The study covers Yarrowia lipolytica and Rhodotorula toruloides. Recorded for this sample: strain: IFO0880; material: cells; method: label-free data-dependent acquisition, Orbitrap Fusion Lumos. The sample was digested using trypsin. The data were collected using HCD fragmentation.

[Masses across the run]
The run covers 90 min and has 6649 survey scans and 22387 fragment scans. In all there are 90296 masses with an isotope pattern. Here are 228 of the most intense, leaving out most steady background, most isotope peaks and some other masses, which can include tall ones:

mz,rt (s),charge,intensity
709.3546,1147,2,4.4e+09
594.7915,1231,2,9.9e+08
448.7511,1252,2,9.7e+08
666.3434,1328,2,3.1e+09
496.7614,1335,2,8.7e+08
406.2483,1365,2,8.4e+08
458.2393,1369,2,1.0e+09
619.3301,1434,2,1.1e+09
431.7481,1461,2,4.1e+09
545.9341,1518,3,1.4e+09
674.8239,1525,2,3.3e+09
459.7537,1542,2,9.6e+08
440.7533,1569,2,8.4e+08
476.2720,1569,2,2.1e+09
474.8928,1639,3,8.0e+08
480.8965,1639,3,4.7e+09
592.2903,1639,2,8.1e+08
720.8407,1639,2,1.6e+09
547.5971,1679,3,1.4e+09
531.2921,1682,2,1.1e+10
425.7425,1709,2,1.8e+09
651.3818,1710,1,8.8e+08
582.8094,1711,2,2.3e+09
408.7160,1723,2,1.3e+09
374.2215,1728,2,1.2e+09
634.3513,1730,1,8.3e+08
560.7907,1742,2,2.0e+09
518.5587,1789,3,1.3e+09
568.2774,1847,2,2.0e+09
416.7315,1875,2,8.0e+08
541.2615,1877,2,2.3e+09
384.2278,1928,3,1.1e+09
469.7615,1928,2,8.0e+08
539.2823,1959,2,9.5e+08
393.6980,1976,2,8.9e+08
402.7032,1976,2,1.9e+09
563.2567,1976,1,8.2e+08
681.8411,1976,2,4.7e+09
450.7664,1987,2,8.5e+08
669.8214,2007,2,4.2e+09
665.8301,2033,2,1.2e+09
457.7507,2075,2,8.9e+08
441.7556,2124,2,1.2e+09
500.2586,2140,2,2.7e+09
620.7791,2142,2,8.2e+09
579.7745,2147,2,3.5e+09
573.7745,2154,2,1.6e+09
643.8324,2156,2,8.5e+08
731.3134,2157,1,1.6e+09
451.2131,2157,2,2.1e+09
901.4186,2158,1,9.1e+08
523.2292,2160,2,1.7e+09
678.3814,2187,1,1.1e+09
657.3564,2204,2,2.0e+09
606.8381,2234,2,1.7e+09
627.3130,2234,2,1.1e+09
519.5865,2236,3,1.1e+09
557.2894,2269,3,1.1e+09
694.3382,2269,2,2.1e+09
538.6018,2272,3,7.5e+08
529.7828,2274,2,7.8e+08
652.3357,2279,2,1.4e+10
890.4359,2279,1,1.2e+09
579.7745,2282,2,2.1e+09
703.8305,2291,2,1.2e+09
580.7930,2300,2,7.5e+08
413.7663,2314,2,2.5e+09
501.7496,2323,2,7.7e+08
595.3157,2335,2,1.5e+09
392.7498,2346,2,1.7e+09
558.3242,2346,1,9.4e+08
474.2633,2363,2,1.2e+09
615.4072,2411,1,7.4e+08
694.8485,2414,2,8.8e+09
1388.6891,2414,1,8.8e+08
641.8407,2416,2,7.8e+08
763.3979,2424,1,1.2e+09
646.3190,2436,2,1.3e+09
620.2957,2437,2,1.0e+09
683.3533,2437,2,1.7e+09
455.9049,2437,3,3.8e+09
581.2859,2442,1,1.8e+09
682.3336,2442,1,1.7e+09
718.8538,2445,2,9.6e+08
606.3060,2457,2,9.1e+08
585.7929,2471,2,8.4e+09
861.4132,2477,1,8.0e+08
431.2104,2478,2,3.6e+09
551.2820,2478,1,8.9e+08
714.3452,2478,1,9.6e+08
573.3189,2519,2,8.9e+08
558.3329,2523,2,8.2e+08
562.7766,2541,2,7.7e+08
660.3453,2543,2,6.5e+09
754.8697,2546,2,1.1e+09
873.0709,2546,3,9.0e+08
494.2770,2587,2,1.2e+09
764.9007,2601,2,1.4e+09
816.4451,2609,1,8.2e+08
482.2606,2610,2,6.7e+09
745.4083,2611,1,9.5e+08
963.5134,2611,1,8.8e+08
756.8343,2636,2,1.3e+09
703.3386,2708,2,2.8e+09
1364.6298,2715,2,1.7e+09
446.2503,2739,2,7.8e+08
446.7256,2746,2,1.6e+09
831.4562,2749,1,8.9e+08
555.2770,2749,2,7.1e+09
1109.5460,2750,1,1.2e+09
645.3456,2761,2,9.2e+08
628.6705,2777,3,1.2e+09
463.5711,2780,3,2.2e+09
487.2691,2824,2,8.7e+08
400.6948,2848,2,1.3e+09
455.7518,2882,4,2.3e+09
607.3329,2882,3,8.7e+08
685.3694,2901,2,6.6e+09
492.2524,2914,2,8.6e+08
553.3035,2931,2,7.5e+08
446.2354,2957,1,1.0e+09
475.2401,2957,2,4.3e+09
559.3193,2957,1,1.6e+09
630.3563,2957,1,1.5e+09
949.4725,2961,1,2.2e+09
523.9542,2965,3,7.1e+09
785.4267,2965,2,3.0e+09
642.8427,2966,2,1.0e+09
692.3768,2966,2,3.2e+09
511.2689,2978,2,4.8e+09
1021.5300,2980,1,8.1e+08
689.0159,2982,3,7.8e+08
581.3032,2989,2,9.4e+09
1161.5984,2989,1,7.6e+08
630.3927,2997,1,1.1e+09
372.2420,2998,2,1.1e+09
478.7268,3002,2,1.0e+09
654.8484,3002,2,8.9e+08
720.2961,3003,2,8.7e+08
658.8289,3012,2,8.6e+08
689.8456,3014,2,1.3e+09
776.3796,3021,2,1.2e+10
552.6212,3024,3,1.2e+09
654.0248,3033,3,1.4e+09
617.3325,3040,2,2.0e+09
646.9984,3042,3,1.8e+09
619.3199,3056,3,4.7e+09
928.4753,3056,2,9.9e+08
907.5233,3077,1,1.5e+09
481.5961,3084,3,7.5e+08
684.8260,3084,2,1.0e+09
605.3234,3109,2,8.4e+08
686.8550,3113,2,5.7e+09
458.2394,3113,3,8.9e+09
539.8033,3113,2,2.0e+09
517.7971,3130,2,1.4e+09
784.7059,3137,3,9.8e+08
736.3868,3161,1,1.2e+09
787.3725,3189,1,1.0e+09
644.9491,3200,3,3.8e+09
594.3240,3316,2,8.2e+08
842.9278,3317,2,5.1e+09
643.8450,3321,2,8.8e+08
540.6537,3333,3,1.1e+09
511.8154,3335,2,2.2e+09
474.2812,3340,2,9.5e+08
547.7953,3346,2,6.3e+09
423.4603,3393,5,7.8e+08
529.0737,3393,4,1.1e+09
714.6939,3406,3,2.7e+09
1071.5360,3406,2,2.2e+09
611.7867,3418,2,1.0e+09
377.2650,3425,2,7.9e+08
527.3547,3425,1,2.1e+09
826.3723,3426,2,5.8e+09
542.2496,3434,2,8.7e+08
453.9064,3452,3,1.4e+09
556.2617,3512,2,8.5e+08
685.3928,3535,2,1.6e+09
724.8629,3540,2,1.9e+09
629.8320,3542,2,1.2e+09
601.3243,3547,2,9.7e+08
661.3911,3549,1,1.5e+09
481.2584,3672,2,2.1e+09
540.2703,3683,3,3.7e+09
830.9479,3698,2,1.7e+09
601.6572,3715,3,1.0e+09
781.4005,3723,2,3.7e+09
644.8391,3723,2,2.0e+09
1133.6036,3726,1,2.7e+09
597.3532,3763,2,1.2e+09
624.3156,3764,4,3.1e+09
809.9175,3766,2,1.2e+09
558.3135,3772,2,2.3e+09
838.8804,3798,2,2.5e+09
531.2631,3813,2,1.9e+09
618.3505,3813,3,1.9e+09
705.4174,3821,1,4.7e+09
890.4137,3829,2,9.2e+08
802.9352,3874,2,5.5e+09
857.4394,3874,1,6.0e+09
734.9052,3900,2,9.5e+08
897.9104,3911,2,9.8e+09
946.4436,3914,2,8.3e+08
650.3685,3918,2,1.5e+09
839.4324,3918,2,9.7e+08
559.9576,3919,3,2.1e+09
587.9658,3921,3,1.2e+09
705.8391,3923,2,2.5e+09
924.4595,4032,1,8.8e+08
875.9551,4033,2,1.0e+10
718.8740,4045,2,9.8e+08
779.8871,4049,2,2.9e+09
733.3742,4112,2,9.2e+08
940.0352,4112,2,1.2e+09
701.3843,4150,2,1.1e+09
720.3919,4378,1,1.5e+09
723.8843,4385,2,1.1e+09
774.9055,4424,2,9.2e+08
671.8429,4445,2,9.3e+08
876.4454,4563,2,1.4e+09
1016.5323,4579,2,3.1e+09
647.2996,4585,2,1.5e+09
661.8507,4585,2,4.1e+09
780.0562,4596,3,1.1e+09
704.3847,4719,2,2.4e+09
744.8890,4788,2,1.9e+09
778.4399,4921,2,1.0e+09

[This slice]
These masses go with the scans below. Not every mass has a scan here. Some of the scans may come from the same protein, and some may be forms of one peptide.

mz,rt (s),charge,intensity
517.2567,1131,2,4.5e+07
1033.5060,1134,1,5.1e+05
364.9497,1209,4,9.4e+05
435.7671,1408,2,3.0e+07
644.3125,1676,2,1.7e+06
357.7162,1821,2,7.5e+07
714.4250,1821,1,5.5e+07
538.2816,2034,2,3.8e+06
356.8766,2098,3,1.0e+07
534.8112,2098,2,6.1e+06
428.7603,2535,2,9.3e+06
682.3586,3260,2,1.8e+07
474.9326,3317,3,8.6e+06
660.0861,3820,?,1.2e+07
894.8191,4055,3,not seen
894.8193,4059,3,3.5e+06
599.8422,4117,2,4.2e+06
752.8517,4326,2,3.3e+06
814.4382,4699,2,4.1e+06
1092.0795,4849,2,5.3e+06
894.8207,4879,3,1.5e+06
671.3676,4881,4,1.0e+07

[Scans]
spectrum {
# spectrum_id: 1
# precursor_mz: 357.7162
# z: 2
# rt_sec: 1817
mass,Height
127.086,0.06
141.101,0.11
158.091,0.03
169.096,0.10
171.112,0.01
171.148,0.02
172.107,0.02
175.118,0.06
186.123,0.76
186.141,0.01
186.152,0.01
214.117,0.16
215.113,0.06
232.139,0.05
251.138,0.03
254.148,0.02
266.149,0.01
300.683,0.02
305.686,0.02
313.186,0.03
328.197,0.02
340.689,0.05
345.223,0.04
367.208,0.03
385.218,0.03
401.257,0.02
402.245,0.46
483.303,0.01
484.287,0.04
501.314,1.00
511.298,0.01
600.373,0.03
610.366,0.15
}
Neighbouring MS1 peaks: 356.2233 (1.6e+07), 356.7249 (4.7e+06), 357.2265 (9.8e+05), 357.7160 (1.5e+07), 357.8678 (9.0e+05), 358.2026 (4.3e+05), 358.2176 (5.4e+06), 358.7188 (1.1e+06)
Peptide: NVVGLGR - very strong
Peak assignments: 158.091 [y1-NH3+], 171.112 [internal GL], 175.118 [y1+], 186.123 [a2+], 214.117 [b2+], 215.113 [y2-NH3+], 232.139 [y2+], 313.186 [b3+], 328.197 [y3-NH3+], 345.223 [y3+], 385.218 [y4-NH3+], 402.245 [y4+], 484.287 [y5-NH3+], 501.314 [y5+]

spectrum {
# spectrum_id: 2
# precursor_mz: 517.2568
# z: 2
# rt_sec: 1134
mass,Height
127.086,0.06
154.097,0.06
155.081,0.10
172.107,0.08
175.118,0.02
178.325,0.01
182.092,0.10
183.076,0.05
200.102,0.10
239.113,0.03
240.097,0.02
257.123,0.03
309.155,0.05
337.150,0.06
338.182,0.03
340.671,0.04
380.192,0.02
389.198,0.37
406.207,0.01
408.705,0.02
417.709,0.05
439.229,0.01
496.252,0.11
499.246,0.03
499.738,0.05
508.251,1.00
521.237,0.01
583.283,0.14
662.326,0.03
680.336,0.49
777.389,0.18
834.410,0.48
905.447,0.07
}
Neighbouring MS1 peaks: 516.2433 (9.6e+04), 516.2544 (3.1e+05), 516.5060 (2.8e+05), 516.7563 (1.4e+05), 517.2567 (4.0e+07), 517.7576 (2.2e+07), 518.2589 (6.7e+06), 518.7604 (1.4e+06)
Peptide: QAGPPSGTYR - very strong
Peak assignments: 127.086 [internal GP-CO], 155.081 [internal GP], 172.107 [a2+], 175.118 [y1+], 182.092 [b2-H2O+], 183.076 [b2-NH3+], 200.102 [b2+], 239.113 [b3-H2O+], 240.097 [b3-NH3+], 257.123 [b3+], 337.150 [b4-NH3+], 338.182 [y2+], 340.671 [y6++], 380.192 [y7-H2O++], 389.198 [y7++], 408.705 [y8-H2O++], 417.709 [y8++], 439.229 [y3+], 496.252 [y4+], 508.251 [p-H2O++], 521.237 [b6-NH3+], 583.283 [y5+], 662.326 [y6-H2O+], 680.336 [y6+], 777.389 [y7+], 834.410 [y8+], 905.447 [y9+]

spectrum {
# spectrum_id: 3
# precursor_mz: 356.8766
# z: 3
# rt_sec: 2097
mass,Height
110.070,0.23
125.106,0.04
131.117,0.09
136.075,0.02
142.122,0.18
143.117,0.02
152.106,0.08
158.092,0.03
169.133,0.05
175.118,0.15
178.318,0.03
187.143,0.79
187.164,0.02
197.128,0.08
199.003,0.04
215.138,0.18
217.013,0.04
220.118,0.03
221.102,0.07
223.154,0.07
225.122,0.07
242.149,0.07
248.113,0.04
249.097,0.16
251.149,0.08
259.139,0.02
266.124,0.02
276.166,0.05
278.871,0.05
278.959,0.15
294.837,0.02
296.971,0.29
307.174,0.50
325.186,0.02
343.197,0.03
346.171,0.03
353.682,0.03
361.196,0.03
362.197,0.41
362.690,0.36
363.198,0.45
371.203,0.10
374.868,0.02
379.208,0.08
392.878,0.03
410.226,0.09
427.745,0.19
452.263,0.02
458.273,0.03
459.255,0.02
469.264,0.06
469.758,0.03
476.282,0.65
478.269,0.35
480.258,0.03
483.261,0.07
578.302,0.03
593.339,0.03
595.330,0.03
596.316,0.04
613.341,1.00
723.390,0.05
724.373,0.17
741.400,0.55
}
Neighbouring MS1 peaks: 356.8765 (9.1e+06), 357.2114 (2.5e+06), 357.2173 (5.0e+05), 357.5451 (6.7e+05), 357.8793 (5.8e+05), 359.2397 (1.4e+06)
Peptide: LTLQHLSTR - very strong
Peak assignments: 110.070 [imm. H], 158.092 [y1-NH3+], 175.118 [y1+], 187.143 [a2+], 197.128 [b2-H2O+], 215.138 [b2+], 223.154 [internal HL-CO], 242.149 [internal LQ], 251.149 [internal HL], 259.139 [y2-NH3+], 266.124 [internal QH], 276.166 [y2+], 307.174 [y5++], 325.186 [internal TLQ-H2O], 343.197 [internal TLQ], 346.171 [y3-NH3+], 362.197 [y6-H2O++], 362.690 [y6-NH3++], 363.198 [y3+], 371.203 [y6++], 379.208 [internal LQH], 427.745 [y7++], 458.273 [y4-H2O+], 459.255 [y4-NH3+], 469.264 [y8-H2O++], 469.758 [y8-NH3++], 476.282 [y4+], 478.269 [y8++], 480.258 [internal TLQH], 593.339 [b5+], 595.330 [y5-H2O+], 596.316 [y5-NH3+], 613.341 [y5+], 723.390 [y6-H2O+], 724.373 [y6-NH3+], 741.400 [y6+]

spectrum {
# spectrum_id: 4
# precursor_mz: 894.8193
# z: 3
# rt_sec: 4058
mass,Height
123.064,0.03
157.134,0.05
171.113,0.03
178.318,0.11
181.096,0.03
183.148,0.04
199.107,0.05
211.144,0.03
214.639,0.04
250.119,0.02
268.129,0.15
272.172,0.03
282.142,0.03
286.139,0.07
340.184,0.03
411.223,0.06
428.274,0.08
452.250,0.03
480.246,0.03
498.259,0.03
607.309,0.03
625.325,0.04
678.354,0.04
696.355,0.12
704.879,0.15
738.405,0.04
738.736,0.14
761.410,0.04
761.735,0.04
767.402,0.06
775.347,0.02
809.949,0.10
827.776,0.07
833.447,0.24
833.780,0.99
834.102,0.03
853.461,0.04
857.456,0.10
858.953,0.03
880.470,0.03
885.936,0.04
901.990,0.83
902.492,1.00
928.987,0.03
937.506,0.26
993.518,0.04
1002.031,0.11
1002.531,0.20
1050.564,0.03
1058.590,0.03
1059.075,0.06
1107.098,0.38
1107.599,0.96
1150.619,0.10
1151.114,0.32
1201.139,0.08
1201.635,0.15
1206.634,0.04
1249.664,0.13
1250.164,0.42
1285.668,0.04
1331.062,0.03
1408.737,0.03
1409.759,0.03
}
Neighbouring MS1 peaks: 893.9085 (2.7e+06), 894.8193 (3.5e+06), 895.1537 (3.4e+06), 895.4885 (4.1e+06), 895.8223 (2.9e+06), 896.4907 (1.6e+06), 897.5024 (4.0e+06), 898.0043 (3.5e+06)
Peptide: LAPTSPIEAPSPLPPSPTISSVDRPR - very strong
Peak assignments: 157.134 [a2+], 214.639 [y3++], 268.129 [internal PTS-H2O], 272.172 [y2+], 282.142 [internal PSP], 286.139 [internal PTS], 340.184 [internal PIE], 411.223 [internal PIEA], 428.274 [y3+], 452.250 [b5-H2O+], 480.246 [internal PPSPT], 704.879 [y13++], 809.949 [y15++], 833.447 [y24+++], 853.461 [y16++], 880.470 [b9+], 901.990 [y17++], 902.492 [y17++ 13C], 928.987 [y18-NH3++], 937.506 [y18++], 993.518 [y19-NH3++], 1002.031 [y19++], 1002.531 [y19++ 13C], 1107.098 [y21++], 1107.599 [y21++ 13C], 1150.619 [y22++], 1201.139 [y23++], 1201.635 [y23++ 13C], 1249.664 [y24++], 1408.737 [y13+]

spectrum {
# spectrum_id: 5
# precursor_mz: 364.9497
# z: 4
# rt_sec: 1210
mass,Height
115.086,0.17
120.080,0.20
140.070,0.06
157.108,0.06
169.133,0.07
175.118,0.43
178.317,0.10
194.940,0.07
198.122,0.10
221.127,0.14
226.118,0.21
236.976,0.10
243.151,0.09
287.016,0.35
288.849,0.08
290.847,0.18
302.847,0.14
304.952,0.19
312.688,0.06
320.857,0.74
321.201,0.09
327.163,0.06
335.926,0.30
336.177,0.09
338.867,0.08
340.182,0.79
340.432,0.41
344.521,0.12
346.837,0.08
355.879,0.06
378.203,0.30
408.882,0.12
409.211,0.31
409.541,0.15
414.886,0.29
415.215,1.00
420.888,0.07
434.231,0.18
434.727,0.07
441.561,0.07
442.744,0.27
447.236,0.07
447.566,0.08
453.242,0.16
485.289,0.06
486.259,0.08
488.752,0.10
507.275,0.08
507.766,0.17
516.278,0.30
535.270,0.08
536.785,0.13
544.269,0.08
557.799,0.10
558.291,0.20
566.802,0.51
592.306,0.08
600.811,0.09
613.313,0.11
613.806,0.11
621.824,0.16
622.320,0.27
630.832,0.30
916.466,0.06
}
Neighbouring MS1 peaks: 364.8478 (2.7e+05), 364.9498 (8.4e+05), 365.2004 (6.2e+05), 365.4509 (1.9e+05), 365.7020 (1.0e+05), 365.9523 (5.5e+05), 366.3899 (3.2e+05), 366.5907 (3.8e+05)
Peptide: VPQTFNERPGRR - very strong
Peak assignments: 120.080 [imm. F], 157.108 [y1-H2O+], 169.133 [a2+], 175.118 [y1+], 243.151 [y4++], 312.688 [y5-NH3++], 321.201 [y5++], 340.182 [y11++++], 340.432 [y11++++ 13C], 344.521 [y8+++], 378.203 [y9+++], 409.211 [b4-NH3+], 420.888 [y10+++], 434.231 [y7-NH3++], 442.744 [y7++], 453.242 [y11+++], 485.289 [y4+], 507.275 [y8-H2O++], 507.766 [y8-NH3++], 516.278 [y8++], 535.270 [b9++], 557.799 [y9-H2O++], 558.291 [y9-NH3++], 566.802 [y9++], 621.824 [y10-H2O++], 622.320 [y10-NH3++], 630.832 [y10++]

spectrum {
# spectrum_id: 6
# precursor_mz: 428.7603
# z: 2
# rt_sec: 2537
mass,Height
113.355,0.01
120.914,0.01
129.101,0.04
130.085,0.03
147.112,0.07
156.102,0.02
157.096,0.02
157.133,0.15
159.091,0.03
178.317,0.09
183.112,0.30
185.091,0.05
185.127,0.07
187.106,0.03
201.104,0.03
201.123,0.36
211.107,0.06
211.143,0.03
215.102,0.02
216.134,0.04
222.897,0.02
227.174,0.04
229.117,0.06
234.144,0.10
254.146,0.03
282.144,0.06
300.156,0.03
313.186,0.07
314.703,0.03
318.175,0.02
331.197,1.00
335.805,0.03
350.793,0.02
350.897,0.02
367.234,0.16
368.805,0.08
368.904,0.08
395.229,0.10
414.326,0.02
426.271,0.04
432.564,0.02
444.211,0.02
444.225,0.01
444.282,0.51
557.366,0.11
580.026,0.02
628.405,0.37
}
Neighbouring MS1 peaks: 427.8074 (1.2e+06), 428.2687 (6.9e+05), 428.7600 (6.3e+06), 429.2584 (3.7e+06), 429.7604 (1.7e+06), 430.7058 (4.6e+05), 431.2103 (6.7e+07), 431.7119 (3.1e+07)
Peptide: EVAIIPSK - very strong
Peak assignments: 129.101 [y1-H2O+], 130.085 [y1-NH3+], 147.112 [y1+], 157.096 [internal PS-CO], 157.133 [internal AI-CO], 185.091 [internal PS], 185.127 [internal AI], 201.123 [a2+], 211.107 [b2-H2O+], 211.143 [internal IP], 216.134 [y2-H2O+], 227.174 [internal II], 229.117 [b2+], 234.144 [y2+], 282.144 [b3-H2O+], 300.156 [b3+], 313.186 [y3-H2O+], 314.703 [y6++], 331.197 [y3+], 395.229 [b4-H2O+], 426.271 [y4-H2O+], 444.282 [y4+], 557.366 [y5+], 628.405 [y6+]

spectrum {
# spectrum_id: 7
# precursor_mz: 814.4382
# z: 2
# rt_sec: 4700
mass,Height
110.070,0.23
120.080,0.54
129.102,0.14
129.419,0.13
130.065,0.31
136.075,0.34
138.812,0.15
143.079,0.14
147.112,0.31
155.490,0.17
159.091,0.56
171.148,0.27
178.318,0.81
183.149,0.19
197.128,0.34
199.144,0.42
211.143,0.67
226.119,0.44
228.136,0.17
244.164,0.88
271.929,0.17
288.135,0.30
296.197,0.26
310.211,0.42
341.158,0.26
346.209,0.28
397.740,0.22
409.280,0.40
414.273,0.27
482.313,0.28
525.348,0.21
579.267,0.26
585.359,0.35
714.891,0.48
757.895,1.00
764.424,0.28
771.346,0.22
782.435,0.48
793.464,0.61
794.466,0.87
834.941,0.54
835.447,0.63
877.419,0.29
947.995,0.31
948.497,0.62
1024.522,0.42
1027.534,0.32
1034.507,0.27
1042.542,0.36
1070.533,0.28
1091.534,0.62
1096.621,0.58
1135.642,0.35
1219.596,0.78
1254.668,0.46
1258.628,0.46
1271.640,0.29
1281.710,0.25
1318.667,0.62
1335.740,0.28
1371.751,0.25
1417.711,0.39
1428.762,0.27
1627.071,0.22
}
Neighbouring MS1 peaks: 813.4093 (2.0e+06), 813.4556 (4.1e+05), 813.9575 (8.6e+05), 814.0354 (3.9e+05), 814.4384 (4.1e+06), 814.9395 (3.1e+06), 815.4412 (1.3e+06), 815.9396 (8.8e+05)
Peptide: IPVVQGGMM[Oxidation]WVGLPK - moderate; alternatively IPVVQGGM[Oxidation]MWVGLPK - very weak
The fragments leave the site open.
Peak assignments (top candidate): 129.102 [y1-H2O+], 147.112 [y1+], 159.091 [imm. W], 183.149 [a2+], 211.143 [b2+], 244.164 [y2+], 296.197 [internal PVV], 310.211 [b3+], 409.280 [b4+], 414.273 [y4+], 757.895 [y14++], 764.424 [b8-H2O+], 782.435 [b8+], 1027.534 [y10-CH4SO+], 1034.507 [y9+], 1091.534 [y10+], 1219.596 [y11+], 1254.668 [y12-CH4SO+], 1271.640 [b12+], 1318.667 [y12+], 1417.711 [y13+]

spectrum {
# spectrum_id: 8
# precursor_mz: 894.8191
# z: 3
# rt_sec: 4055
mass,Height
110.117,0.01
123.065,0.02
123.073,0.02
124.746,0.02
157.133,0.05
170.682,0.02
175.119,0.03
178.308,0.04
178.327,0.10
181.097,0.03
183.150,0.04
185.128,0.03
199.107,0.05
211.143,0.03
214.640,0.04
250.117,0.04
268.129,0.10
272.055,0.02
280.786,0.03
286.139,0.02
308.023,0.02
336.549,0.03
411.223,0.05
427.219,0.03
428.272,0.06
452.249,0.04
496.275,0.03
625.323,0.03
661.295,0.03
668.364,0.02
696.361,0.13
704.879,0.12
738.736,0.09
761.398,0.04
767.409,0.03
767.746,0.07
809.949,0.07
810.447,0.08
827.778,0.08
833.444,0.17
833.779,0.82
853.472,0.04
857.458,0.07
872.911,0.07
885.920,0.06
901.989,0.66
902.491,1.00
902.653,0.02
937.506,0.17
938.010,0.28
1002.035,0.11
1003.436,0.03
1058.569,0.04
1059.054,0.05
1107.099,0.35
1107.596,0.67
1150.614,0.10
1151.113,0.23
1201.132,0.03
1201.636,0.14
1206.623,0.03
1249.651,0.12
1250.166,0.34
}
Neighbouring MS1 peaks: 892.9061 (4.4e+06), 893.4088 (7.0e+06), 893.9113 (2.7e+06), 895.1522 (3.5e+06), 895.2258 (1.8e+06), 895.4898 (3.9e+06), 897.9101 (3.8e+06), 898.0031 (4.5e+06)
Same precursor as scan 4 and at about the same time. Shared peaks include that scan's y17++, y18++, y19++, y21++, y22++, y23++, y24++ and y24+++.
Peptide: LAPTSPIEAPSPLPPSPTISSVDRPR - very strong
Peak assignments: 157.133 [a2+], 175.119 [y1+], 185.128 [b2+], 214.640 [y3++], 268.129 [internal PTS-H2O], 286.139 [internal PTS], 411.223 [internal PIEA], 427.219 [internal SPIE], 428.272 [y3+], 452.249 [b5-H2O+], 496.275 [internal PTSPI], 696.361 [y13-NH3++], 704.879 [y13++], 809.949 [y15++], 810.447 [y15++ 13C], 833.444 [y24+++], 853.472 [y16++], 901.989 [y17++], 902.491 [y17++ 13C], 937.506 [y18++], 938.010 [y18++ 13C], 1002.035 [y19++], 1058.569 [y20++], 1107.099 [y21++], 1107.596 [y21++ 13C], 1150.614 [y22++], 1151.113 [y22++ 13C], 1201.132 [y23++], 1249.651 [y24++]

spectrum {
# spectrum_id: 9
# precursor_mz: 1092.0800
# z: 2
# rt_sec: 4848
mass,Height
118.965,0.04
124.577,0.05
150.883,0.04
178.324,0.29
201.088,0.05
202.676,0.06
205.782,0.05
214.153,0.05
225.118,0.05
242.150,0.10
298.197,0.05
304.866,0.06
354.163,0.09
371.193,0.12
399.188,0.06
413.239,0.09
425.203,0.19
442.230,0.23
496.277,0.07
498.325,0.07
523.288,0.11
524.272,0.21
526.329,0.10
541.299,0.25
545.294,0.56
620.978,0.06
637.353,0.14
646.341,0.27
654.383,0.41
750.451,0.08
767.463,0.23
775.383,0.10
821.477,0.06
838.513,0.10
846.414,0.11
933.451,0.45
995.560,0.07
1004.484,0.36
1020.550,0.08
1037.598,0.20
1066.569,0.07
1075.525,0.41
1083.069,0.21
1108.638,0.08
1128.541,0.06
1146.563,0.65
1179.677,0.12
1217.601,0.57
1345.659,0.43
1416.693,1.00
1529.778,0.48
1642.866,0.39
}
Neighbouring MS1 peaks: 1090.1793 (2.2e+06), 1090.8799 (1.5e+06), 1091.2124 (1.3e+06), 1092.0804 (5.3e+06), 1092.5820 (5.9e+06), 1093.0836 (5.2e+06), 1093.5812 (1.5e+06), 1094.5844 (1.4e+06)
Peptide: QLEAVLIAQAAAASAETPTEAK - very strong
Peak assignments: 201.088 [internal EA], 214.153 [a2+], 242.150 [b2+], 354.163 [b3-NH3+], 371.193 [b3+], 399.188 [internal AETP], 413.239 [internal LEAV], 425.203 [b4-NH3+], 442.230 [b4+], 523.288 [b5-H2O+], 524.272 [b5-NH3+], 541.299 [b5+], 545.294 [y5+], 637.353 [b6-NH3+], 646.341 [y6+], 654.383 [b6+], 767.463 [b7+], 775.383 [y7+], 821.477 [b8-NH3+], 846.414 [y8+], 933.451 [y9+], 1004.484 [y10+], 1037.598 [b10+], 1075.525 [y11+], 1083.069 [p-H2O++], 1108.638 [b11+], 1146.563 [y12+], 1179.677 [b12+], 1217.601 [y13+], 1345.659 [y14+], 1416.693 [y15+], 1529.778 [y16+], 1642.866 [y17+]

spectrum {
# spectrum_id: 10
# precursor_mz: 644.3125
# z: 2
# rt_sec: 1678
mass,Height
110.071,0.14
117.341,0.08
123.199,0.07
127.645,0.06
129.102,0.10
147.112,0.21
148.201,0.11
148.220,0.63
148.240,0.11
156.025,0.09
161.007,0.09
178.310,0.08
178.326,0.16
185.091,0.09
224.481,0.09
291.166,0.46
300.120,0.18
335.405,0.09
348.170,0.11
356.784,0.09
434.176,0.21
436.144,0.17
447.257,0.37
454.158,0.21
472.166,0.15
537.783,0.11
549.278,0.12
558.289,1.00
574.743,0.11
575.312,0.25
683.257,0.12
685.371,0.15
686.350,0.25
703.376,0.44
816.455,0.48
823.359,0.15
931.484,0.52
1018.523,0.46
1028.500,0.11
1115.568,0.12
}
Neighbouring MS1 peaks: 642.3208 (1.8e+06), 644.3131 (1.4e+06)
Peptide: DGPSDIQQGVGSK - very strong
Peak assignments: 129.102 [y1-H2O+], 147.112 [y1+], 185.091 [internal PS], 291.166 [y3+], 300.120 [internal PSD], 447.257 [y5+], 454.158 [b5-H2O+], 472.166 [b5+], 549.278 [y11-H2O++], 558.289 [y11++], 575.312 [y6+], 686.350 [y7-NH3+], 703.376 [y7+], 816.455 [y8+], 823.359 [b8-H2O+], 931.484 [y9+], 1018.523 [y10+], 1115.568 [y11+]

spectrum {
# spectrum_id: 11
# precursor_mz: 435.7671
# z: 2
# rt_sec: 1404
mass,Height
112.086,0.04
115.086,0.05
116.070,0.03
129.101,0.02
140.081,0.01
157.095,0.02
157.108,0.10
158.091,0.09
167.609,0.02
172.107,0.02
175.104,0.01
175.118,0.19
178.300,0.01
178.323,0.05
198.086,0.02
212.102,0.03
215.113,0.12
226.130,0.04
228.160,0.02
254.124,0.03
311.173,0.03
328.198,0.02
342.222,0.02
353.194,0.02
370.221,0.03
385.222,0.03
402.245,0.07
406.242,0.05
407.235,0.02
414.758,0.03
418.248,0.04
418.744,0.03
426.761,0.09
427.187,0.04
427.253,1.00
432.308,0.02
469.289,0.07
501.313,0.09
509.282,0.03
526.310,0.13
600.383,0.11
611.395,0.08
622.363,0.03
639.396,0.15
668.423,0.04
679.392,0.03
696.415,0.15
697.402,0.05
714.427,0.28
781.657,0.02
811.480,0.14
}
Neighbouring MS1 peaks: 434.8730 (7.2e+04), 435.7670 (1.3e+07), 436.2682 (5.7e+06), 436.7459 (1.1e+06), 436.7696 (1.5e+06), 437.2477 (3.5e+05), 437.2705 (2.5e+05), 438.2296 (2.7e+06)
Compared with scan 1, the neutral mass is about 156.10 Da heavier. Shared peaks include that scan's y1+, y4+ and y5+. Shifted by that mass: scan 1's b2+ to 370.221 (b3+ here), b3+ to 469.289 (b4+ here).
Peptide: RNVVGLGR - very strong
Peak assignments: 112.086 [imm. R-NH3], 129.101 [internal VG-CO], 157.095 [internal VG], 157.108 [y1-H2O+], 158.091 [y1-NH3+], 175.118 [y1+], 215.113 [y2-NH3+], 254.124 [b2-NH3+], 328.198 [y3-NH3+], 342.222 [a3+], 353.194 [b3-NH3+], 370.221 [b3+], 385.222 [y4-NH3+], 402.245 [y4+], 426.761 [p-H2O++], 427.253 [p-NH3++], 469.289 [b4+], 501.313 [y5+], 509.282 [b5-NH3+], 526.310 [b5+], 600.383 [y6+], 611.395 [a6+], 622.363 [b6-NH3+], 639.396 [b6+], 668.423 [a7+], 679.392 [b7-NH3+], 696.415 [b7+], 697.402 [y7-NH3+], 714.427 [y7+]

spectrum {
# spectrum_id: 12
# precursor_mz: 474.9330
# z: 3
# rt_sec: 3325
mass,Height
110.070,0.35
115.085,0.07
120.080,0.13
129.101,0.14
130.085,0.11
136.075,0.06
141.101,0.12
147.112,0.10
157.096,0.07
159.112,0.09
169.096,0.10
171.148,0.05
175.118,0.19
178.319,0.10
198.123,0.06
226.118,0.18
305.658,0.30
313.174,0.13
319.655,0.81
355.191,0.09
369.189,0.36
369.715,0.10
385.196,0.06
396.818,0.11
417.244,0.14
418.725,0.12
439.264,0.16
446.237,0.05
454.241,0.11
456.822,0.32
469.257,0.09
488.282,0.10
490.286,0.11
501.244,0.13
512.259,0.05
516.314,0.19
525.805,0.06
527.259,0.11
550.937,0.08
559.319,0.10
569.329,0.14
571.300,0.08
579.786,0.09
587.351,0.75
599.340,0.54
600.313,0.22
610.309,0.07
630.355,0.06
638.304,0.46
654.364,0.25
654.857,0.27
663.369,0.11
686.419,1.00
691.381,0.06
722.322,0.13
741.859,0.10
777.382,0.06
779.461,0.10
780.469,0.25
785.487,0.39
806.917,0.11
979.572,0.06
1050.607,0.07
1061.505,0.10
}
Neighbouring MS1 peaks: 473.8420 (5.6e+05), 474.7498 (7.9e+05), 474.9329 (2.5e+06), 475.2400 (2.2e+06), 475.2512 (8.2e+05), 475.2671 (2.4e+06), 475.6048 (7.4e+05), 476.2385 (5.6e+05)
Peptide: PQFAGHVVAVLER - very strong
Peak assignments: 110.070 [imm. H], 120.080 [imm. F], 175.118 [y1+], 198.123 [a2+], 226.118 [b2+], 319.655 [b6++], 369.189 [b7++], 417.244 [y3+], 418.725 [b8++], 454.241 [b9++], 469.257 [p-NH3+++], 490.286 [y9++], 501.244 [b5+], 516.314 [y4+], 525.805 [y10++], 587.351 [y5+], 599.340 [y11++], 610.309 [a6+], 638.304 [b6+], 654.364 [y12-H2O++], 654.857 [y12-NH3++], 663.369 [y12++], 686.419 [y6+], 785.487 [y7+], 979.572 [y9+], 1050.607 [y10+]

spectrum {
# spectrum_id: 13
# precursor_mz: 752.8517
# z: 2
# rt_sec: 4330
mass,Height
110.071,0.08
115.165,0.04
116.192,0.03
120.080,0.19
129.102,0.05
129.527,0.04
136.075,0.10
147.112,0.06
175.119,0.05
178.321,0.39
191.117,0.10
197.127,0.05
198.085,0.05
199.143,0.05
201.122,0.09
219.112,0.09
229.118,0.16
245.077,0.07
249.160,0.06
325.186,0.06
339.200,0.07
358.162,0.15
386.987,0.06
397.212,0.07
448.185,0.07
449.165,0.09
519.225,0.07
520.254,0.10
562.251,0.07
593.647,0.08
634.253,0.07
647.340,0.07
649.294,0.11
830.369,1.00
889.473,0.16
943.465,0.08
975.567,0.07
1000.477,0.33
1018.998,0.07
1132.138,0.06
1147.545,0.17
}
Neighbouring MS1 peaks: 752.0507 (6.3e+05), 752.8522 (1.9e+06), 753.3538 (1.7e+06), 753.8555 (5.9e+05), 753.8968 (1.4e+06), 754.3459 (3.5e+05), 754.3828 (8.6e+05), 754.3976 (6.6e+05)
Peptide: LDEFGLPVDAHEY - very strong
Peak assignments: 110.071 [imm. H], 120.080 [imm. F], 136.075 [imm. Y], 197.127 [internal PV], 201.122 [a2+], 229.118 [b2+], 245.077 [internal DE], 358.162 [b3+], 448.185 [y3+], 449.165 [internal DEFG], 519.225 [y4+], 520.254 [internal PVDAH], 562.251 [b5+], 634.253 [y5+], 649.294 [internal PVDAHE], 830.369 [y7+], 943.465 [y8+], 1000.477 [y9+], 1147.545 [y10+]

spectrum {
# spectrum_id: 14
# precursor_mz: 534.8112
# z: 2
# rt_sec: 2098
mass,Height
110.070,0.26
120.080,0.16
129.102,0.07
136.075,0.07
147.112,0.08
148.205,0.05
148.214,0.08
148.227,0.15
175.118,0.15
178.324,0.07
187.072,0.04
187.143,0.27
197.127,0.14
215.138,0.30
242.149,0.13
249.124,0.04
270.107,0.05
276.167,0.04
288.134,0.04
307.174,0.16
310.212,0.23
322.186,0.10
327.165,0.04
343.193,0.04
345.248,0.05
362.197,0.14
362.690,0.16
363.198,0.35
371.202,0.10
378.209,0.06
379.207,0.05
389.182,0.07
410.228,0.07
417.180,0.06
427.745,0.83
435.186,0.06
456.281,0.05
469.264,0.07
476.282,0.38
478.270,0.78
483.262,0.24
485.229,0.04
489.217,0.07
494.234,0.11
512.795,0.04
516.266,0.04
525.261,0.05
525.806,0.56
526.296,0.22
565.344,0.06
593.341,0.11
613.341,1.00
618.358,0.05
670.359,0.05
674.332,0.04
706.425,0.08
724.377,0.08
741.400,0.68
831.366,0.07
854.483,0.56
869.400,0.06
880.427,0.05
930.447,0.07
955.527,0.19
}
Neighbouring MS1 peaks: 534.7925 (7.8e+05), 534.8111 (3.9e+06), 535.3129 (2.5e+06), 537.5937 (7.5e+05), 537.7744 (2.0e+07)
Same neutral mass as scan 3, at another charge and at about the same time. The peaks in common include that scan's y3+, y4+, y5+, y5++, y6+, y6++, y7++ and y8++.
Peptide: LTLQHLSTR - very strong
Peak assignments: 110.070 [imm. H], 175.118 [y1+], 187.143 [a2+], 197.127 [b2-H2O+], 215.138 [b2+], 242.149 [internal LQ], 276.167 [y2+], 307.174 [y5++], 310.212 [b3-H2O+], 362.197 [y6-H2O++], 362.690 [y6-NH3++], 363.198 [y3+], 371.202 [y6++], 379.207 [internal LQH], 427.745 [y7++], 456.281 [b4+], 469.264 [y8-H2O++], 476.282 [y4+], 478.270 [y8++], 525.806 [p-H2O++], 526.296 [p-NH3++], 565.344 [a5+], 593.341 [b5+], 613.341 [y5+], 706.425 [b6+], 724.377 [y6-NH3+], 741.400 [y6+], 854.483 [y7+], 955.527 [y8+]

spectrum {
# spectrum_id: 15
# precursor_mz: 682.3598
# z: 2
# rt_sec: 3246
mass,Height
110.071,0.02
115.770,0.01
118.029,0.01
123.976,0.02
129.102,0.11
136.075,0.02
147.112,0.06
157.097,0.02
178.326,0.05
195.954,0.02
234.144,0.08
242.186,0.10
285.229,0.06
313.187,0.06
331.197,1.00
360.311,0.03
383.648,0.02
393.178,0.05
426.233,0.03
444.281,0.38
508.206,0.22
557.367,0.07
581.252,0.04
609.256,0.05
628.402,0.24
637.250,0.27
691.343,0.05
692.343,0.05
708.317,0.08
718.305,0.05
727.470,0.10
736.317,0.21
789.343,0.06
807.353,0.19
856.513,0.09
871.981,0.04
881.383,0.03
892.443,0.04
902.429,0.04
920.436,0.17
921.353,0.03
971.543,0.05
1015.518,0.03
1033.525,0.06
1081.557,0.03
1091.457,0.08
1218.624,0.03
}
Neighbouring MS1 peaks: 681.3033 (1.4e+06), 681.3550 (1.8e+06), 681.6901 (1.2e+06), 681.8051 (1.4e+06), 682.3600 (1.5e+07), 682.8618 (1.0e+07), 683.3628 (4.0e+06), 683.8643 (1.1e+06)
Compared with scan 6, this peptide measures about 507.20 Da heavier. Shared peaks include that scan's y1+, y2+, y3+, y4+, y5+ and y6+. Shifted by that mass: scan 6's b2+ to 736.317 (b6+ here), b3+ to 807.353 (b7+ here).
Peptide: KIC[Trioxidation]DEVAIIPSK - strong
Peak assignments: 129.102 [y1-H2O+], 147.112 [y1+], 234.144 [y2+], 242.186 [b2+], 313.187 [y3-H2O+], 331.197 [y3+], 393.178 [b3+], 444.281 [y4+], 508.206 [b4+], 557.367 [y5+], 609.256 [a5+], 628.402 [y6+], 637.250 [b5+], 718.305 [b6-H2O+], 727.470 [y7+], 736.317 [b6+], 789.343 [b7-H2O+], 807.353 [b7+], 856.513 [y8+], 892.443 [a8+], 902.429 [b8-H2O+], 920.436 [b8+], 971.543 [y9+], 1015.518 [b9-H2O+], 1033.525 [b9+]

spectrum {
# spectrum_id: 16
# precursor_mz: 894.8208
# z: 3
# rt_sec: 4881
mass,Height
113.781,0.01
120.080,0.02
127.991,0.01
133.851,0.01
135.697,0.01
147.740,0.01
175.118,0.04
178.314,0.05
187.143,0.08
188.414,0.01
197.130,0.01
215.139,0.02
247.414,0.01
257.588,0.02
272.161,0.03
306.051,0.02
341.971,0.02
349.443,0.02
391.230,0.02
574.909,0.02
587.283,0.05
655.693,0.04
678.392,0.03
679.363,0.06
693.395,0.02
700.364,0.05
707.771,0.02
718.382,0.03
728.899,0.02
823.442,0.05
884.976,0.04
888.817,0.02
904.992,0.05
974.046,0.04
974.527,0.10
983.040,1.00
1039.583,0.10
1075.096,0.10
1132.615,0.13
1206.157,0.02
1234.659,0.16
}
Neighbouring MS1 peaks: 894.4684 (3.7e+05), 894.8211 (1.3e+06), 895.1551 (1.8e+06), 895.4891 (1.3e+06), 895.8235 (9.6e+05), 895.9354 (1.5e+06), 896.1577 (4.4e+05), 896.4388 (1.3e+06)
Peptide: TLGFDALPVNVVVPQTFNERPGRR - strong
Peak assignments: 120.080 [imm. F], 175.118 [y1+], 187.143 [a2+], 197.130 [b2-H2O+], 215.139 [b2+], 272.161 [b3+], 587.283 [b6-H2O+], 679.363 [y11++], 700.364 [b7-H2O+], 718.382 [b7+], 728.899 [y12++], 823.442 [y22+++], 884.976 [y15++], 888.817 [p-H2O+++], 974.046 [y17-H2O++], 974.527 [y17-NH3++], 983.040 [y17++], 1039.583 [y18++], 1075.096 [y19++], 1132.615 [y9+], 1206.157 [y21++], 1234.659 [y22++]

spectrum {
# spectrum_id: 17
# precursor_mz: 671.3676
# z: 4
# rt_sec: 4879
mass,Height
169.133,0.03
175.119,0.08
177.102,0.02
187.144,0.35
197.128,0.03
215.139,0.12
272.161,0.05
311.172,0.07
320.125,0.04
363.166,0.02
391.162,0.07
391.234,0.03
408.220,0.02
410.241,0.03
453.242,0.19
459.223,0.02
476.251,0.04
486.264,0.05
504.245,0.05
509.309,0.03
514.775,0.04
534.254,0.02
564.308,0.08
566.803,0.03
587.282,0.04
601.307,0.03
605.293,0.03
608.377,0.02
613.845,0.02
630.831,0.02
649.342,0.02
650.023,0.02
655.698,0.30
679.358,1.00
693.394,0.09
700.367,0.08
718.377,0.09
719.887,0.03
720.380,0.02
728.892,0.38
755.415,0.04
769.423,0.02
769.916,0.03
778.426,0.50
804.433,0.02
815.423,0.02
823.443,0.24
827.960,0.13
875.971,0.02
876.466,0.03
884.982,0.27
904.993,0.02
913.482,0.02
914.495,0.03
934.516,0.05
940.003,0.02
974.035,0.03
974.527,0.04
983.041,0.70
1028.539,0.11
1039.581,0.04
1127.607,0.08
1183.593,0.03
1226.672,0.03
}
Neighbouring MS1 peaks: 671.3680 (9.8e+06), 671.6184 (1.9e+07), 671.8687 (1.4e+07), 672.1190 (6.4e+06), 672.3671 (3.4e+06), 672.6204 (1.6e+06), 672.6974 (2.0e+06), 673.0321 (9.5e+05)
The same neutral mass as scan 16, in a different charge state and at about the same time. Recurring here: scan 16's b7+, y1+, y11++, y12++, y15++, y17++, y18++ and y22+++.
Peptide: TLGFDALPVNVVVPQTFNERPGRR - very strong
Peak assignments: 175.119 [y1+], 187.144 [a2+], 197.128 [b2-H2O+], 215.139 [b2+], 272.161 [b3+], 311.172 [internal PVN], 320.125 [internal GFD], 363.166 [internal TFN], 391.162 [internal FNE], 410.241 [internal PVNV], 453.242 [y11+++], 486.264 [y12+++], 509.309 [internal PVNVV], 534.254 [b5+], 566.803 [y9++], 587.282 [b6-H2O+], 605.293 [b6+], 608.377 [internal PVNVVV], 630.831 [y10++], 655.698 [y17+++], 679.358 [y11++], 693.394 [y18+++], 700.367 [b7-H2O+], 718.377 [b7+], 719.887 [y12-H2O++], 720.380 [y12-NH3++], 728.892 [y12++], 755.415 [y20+++], 769.423 [y13-H2O++], 769.916 [y13-NH3++], 778.426 [y13++], 804.433 [y21+++], 815.423 [b8+], 823.443 [y22+++], 827.960 [y14++], 875.971 [y15-H2O++], 876.466 [y15-NH3++], 884.982 [y15++], 914.495 [b9+], 934.516 [y16++], 974.035 [y17-H2O++], 974.527 [y17-NH3++], 983.041 [y17++], 1028.539 [b10+], 1039.581 [y18++], 1127.607 [b11+], 1226.672 [b12+]

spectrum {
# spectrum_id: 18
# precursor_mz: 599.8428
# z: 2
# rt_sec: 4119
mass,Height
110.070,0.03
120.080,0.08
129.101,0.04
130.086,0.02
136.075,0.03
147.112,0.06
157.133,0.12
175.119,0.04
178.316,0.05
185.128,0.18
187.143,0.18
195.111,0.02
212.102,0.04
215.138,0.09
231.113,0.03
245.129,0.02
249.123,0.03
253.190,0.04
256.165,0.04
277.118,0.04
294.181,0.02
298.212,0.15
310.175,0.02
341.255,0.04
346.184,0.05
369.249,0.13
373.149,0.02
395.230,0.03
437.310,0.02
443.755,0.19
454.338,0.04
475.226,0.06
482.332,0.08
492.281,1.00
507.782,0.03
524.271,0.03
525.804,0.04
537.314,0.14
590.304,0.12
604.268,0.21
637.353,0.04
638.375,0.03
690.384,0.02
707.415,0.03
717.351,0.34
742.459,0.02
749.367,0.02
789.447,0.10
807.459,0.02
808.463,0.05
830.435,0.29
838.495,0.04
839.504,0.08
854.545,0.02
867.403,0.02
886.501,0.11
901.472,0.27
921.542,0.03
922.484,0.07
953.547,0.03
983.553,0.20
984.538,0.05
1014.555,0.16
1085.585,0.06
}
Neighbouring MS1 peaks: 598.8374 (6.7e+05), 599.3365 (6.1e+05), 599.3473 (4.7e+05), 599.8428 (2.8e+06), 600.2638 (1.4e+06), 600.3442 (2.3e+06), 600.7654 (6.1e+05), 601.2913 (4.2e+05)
Peptide: LALALLEEGNR - very strong
Peak assignments: 157.133 [a2+], 175.119 [y1+], 185.128 [b2+], 256.165 [internal ALA], 298.212 [b3+], 341.255 [a4+], 346.184 [y3+], 369.249 [b4+], 454.338 [a5+], 475.226 [y4+], 482.332 [b5+], 507.782 [y9++], 604.268 [y5+], 717.351 [y6+], 830.435 [y7+], 901.472 [y8+], 1014.555 [y9+], 1085.585 [y10+]

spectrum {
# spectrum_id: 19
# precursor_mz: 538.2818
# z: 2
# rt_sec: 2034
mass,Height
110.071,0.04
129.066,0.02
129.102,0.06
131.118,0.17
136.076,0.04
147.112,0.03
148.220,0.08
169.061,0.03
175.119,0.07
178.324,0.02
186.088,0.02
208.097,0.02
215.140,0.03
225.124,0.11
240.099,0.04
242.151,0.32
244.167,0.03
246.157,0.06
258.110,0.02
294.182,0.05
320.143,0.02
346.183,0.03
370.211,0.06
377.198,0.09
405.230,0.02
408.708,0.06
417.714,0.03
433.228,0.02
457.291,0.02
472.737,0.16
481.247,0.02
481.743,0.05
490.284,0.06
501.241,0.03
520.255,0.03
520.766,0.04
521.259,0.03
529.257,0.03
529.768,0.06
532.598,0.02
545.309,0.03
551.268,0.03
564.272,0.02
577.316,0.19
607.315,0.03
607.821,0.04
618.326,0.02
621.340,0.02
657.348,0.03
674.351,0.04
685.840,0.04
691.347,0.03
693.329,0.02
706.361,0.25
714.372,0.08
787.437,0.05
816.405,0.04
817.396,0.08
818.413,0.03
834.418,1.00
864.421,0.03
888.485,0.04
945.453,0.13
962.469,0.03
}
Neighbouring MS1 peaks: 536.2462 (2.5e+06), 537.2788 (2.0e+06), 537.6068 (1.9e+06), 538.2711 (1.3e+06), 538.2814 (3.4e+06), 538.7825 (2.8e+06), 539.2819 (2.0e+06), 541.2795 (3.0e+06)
Peptide: LQQESLMAR - very strong
Peak assignments: 175.119 [y1+], 225.124 [b2-NH3+], 240.099 [internal QE-H2O], 242.151 [b2+], 246.157 [y2+], 258.110 [internal QE], 370.211 [b3+], 377.198 [y3+], 408.708 [y7-H2O++], 417.714 [y7++], 472.737 [y8-H2O++], 481.247 [b4-H2O+], 481.743 [y8++], 490.284 [y4+], 529.768 [p-NH3++], 577.316 [y5+], 706.361 [y6+], 816.405 [y7-H2O+], 817.396 [y7-NH3+], 834.418 [y7+], 945.453 [y8-NH3+], 962.469 [y8+]
Looks chimeric with: TSTLELQER, charge 2, m/z 538.78; its peaks: 545.309 [y4+], 674.351 [y5+], 787.437 [y6+], 888.485 [y7+]

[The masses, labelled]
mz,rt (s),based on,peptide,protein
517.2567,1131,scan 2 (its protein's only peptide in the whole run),QAGPPSGTYR,Translation initiation factor 3 N-terminal domain-containing protein (A0A2T0A3D3) (rests on one peptide)
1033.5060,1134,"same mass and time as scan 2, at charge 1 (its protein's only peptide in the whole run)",QAGPPSGTYR,Translation initiation factor 3 N-terminal domain-containing protein (A0A2T0A3D3) (rests on one peptide)
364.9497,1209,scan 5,VPQTFNERPGRR,40S ribosomal protein S17 (A0A2T0ADX7)
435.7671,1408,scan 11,RNVVGLGR,40S ribosomal protein S17 (A0A2T0ADX7)
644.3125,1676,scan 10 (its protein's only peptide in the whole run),DGPSDIQQGVGSK,Glycosyltransferase family 25 protein (A0A2T0ACK0) (rests on one peptide)
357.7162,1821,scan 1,NVVGLGR,40S ribosomal protein S17 (A0A2T0ADX7)
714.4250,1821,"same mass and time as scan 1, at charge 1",NVVGLGR,40S ribosomal protein S17 (A0A2T0ADX7)
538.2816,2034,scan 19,LQQESLMAR,DIS3-like exonuclease 2 (A0A0K3CRX3)
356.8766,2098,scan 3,LTLQHLSTR,DIS3-like exonuclease 2 (A0A0K3CRX3)
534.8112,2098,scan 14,LTLQHLSTR,DIS3-like exonuclease 2 (A0A0K3CRX3)
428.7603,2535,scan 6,EVAIIPSK,40S ribosomal protein S17 (A0A2T0ADX7)
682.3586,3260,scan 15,KIC[Trioxidation]DEVAIIPSK,40S ribosomal protein S17 (A0A2T0ADX7)
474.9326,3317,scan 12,PQFAGHVVAVLER,DIS3-like exonuclease 2 (A0A0K3CRX3)
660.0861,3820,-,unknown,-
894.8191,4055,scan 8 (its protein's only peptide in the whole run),LAPTSPIEAPSPLPPSPTISSVDRPR,RHTO0S01e10418g1_1 (A0A061AMM4) (rests on one peptide)
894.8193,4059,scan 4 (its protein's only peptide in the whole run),LAPTSPIEAPSPLPPSPTISSVDRPR,RHTO0S01e10418g1_1 (A0A061AMM4) (rests on one peptide)
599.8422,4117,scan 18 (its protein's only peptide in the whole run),LALALLEEGNR,Proteophosphoglycan ppg4 (A0A0K3CFN4) (rests on one peptide)
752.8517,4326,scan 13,LDEFGLPVDAHEY,DIS3-like exonuclease 2 (A0A0K3CRX3)
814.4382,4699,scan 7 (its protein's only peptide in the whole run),IPVVQGGMM[Oxidation]WVGLPK (site uncertain),2-nitropropane dioxygenase (A0A511K8B3) (rests on one peptide)
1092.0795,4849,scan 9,QLEAVLIAQAAAASAETPTEAK,DIS3-like exonuclease 2 (A0A0K3CRX3)
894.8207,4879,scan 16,TLGFDALPVNVVVPQTFNERPGRR,40S ribosomal protein S17 (A0A2T0ADX7)
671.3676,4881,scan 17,TLGFDALPVNVVVPQTFNERPGRR,40S ribosomal protein S17 (A0A2T0ADX7)

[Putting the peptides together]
- Scans 1, 5, 6, 11, 15, 16 and 17: 6 peptides of 40S ribosomal protein S17 (AAT19DRAFT_13224, A0A2T0ADX7). These scans cover residues 99-110 and 176-206 of its 209 residues.
- Scans 3, 9, 12, 13, 14 and 19: 5 peptides of DIS3-like exonuclease 2 (FGENESH: predicted gene_11.273, A0A0K3CRX3). These scans cover residues 329-337, 703-715, 1059-1071, 1152-1160 and 1206-1227 of its 1450 residues.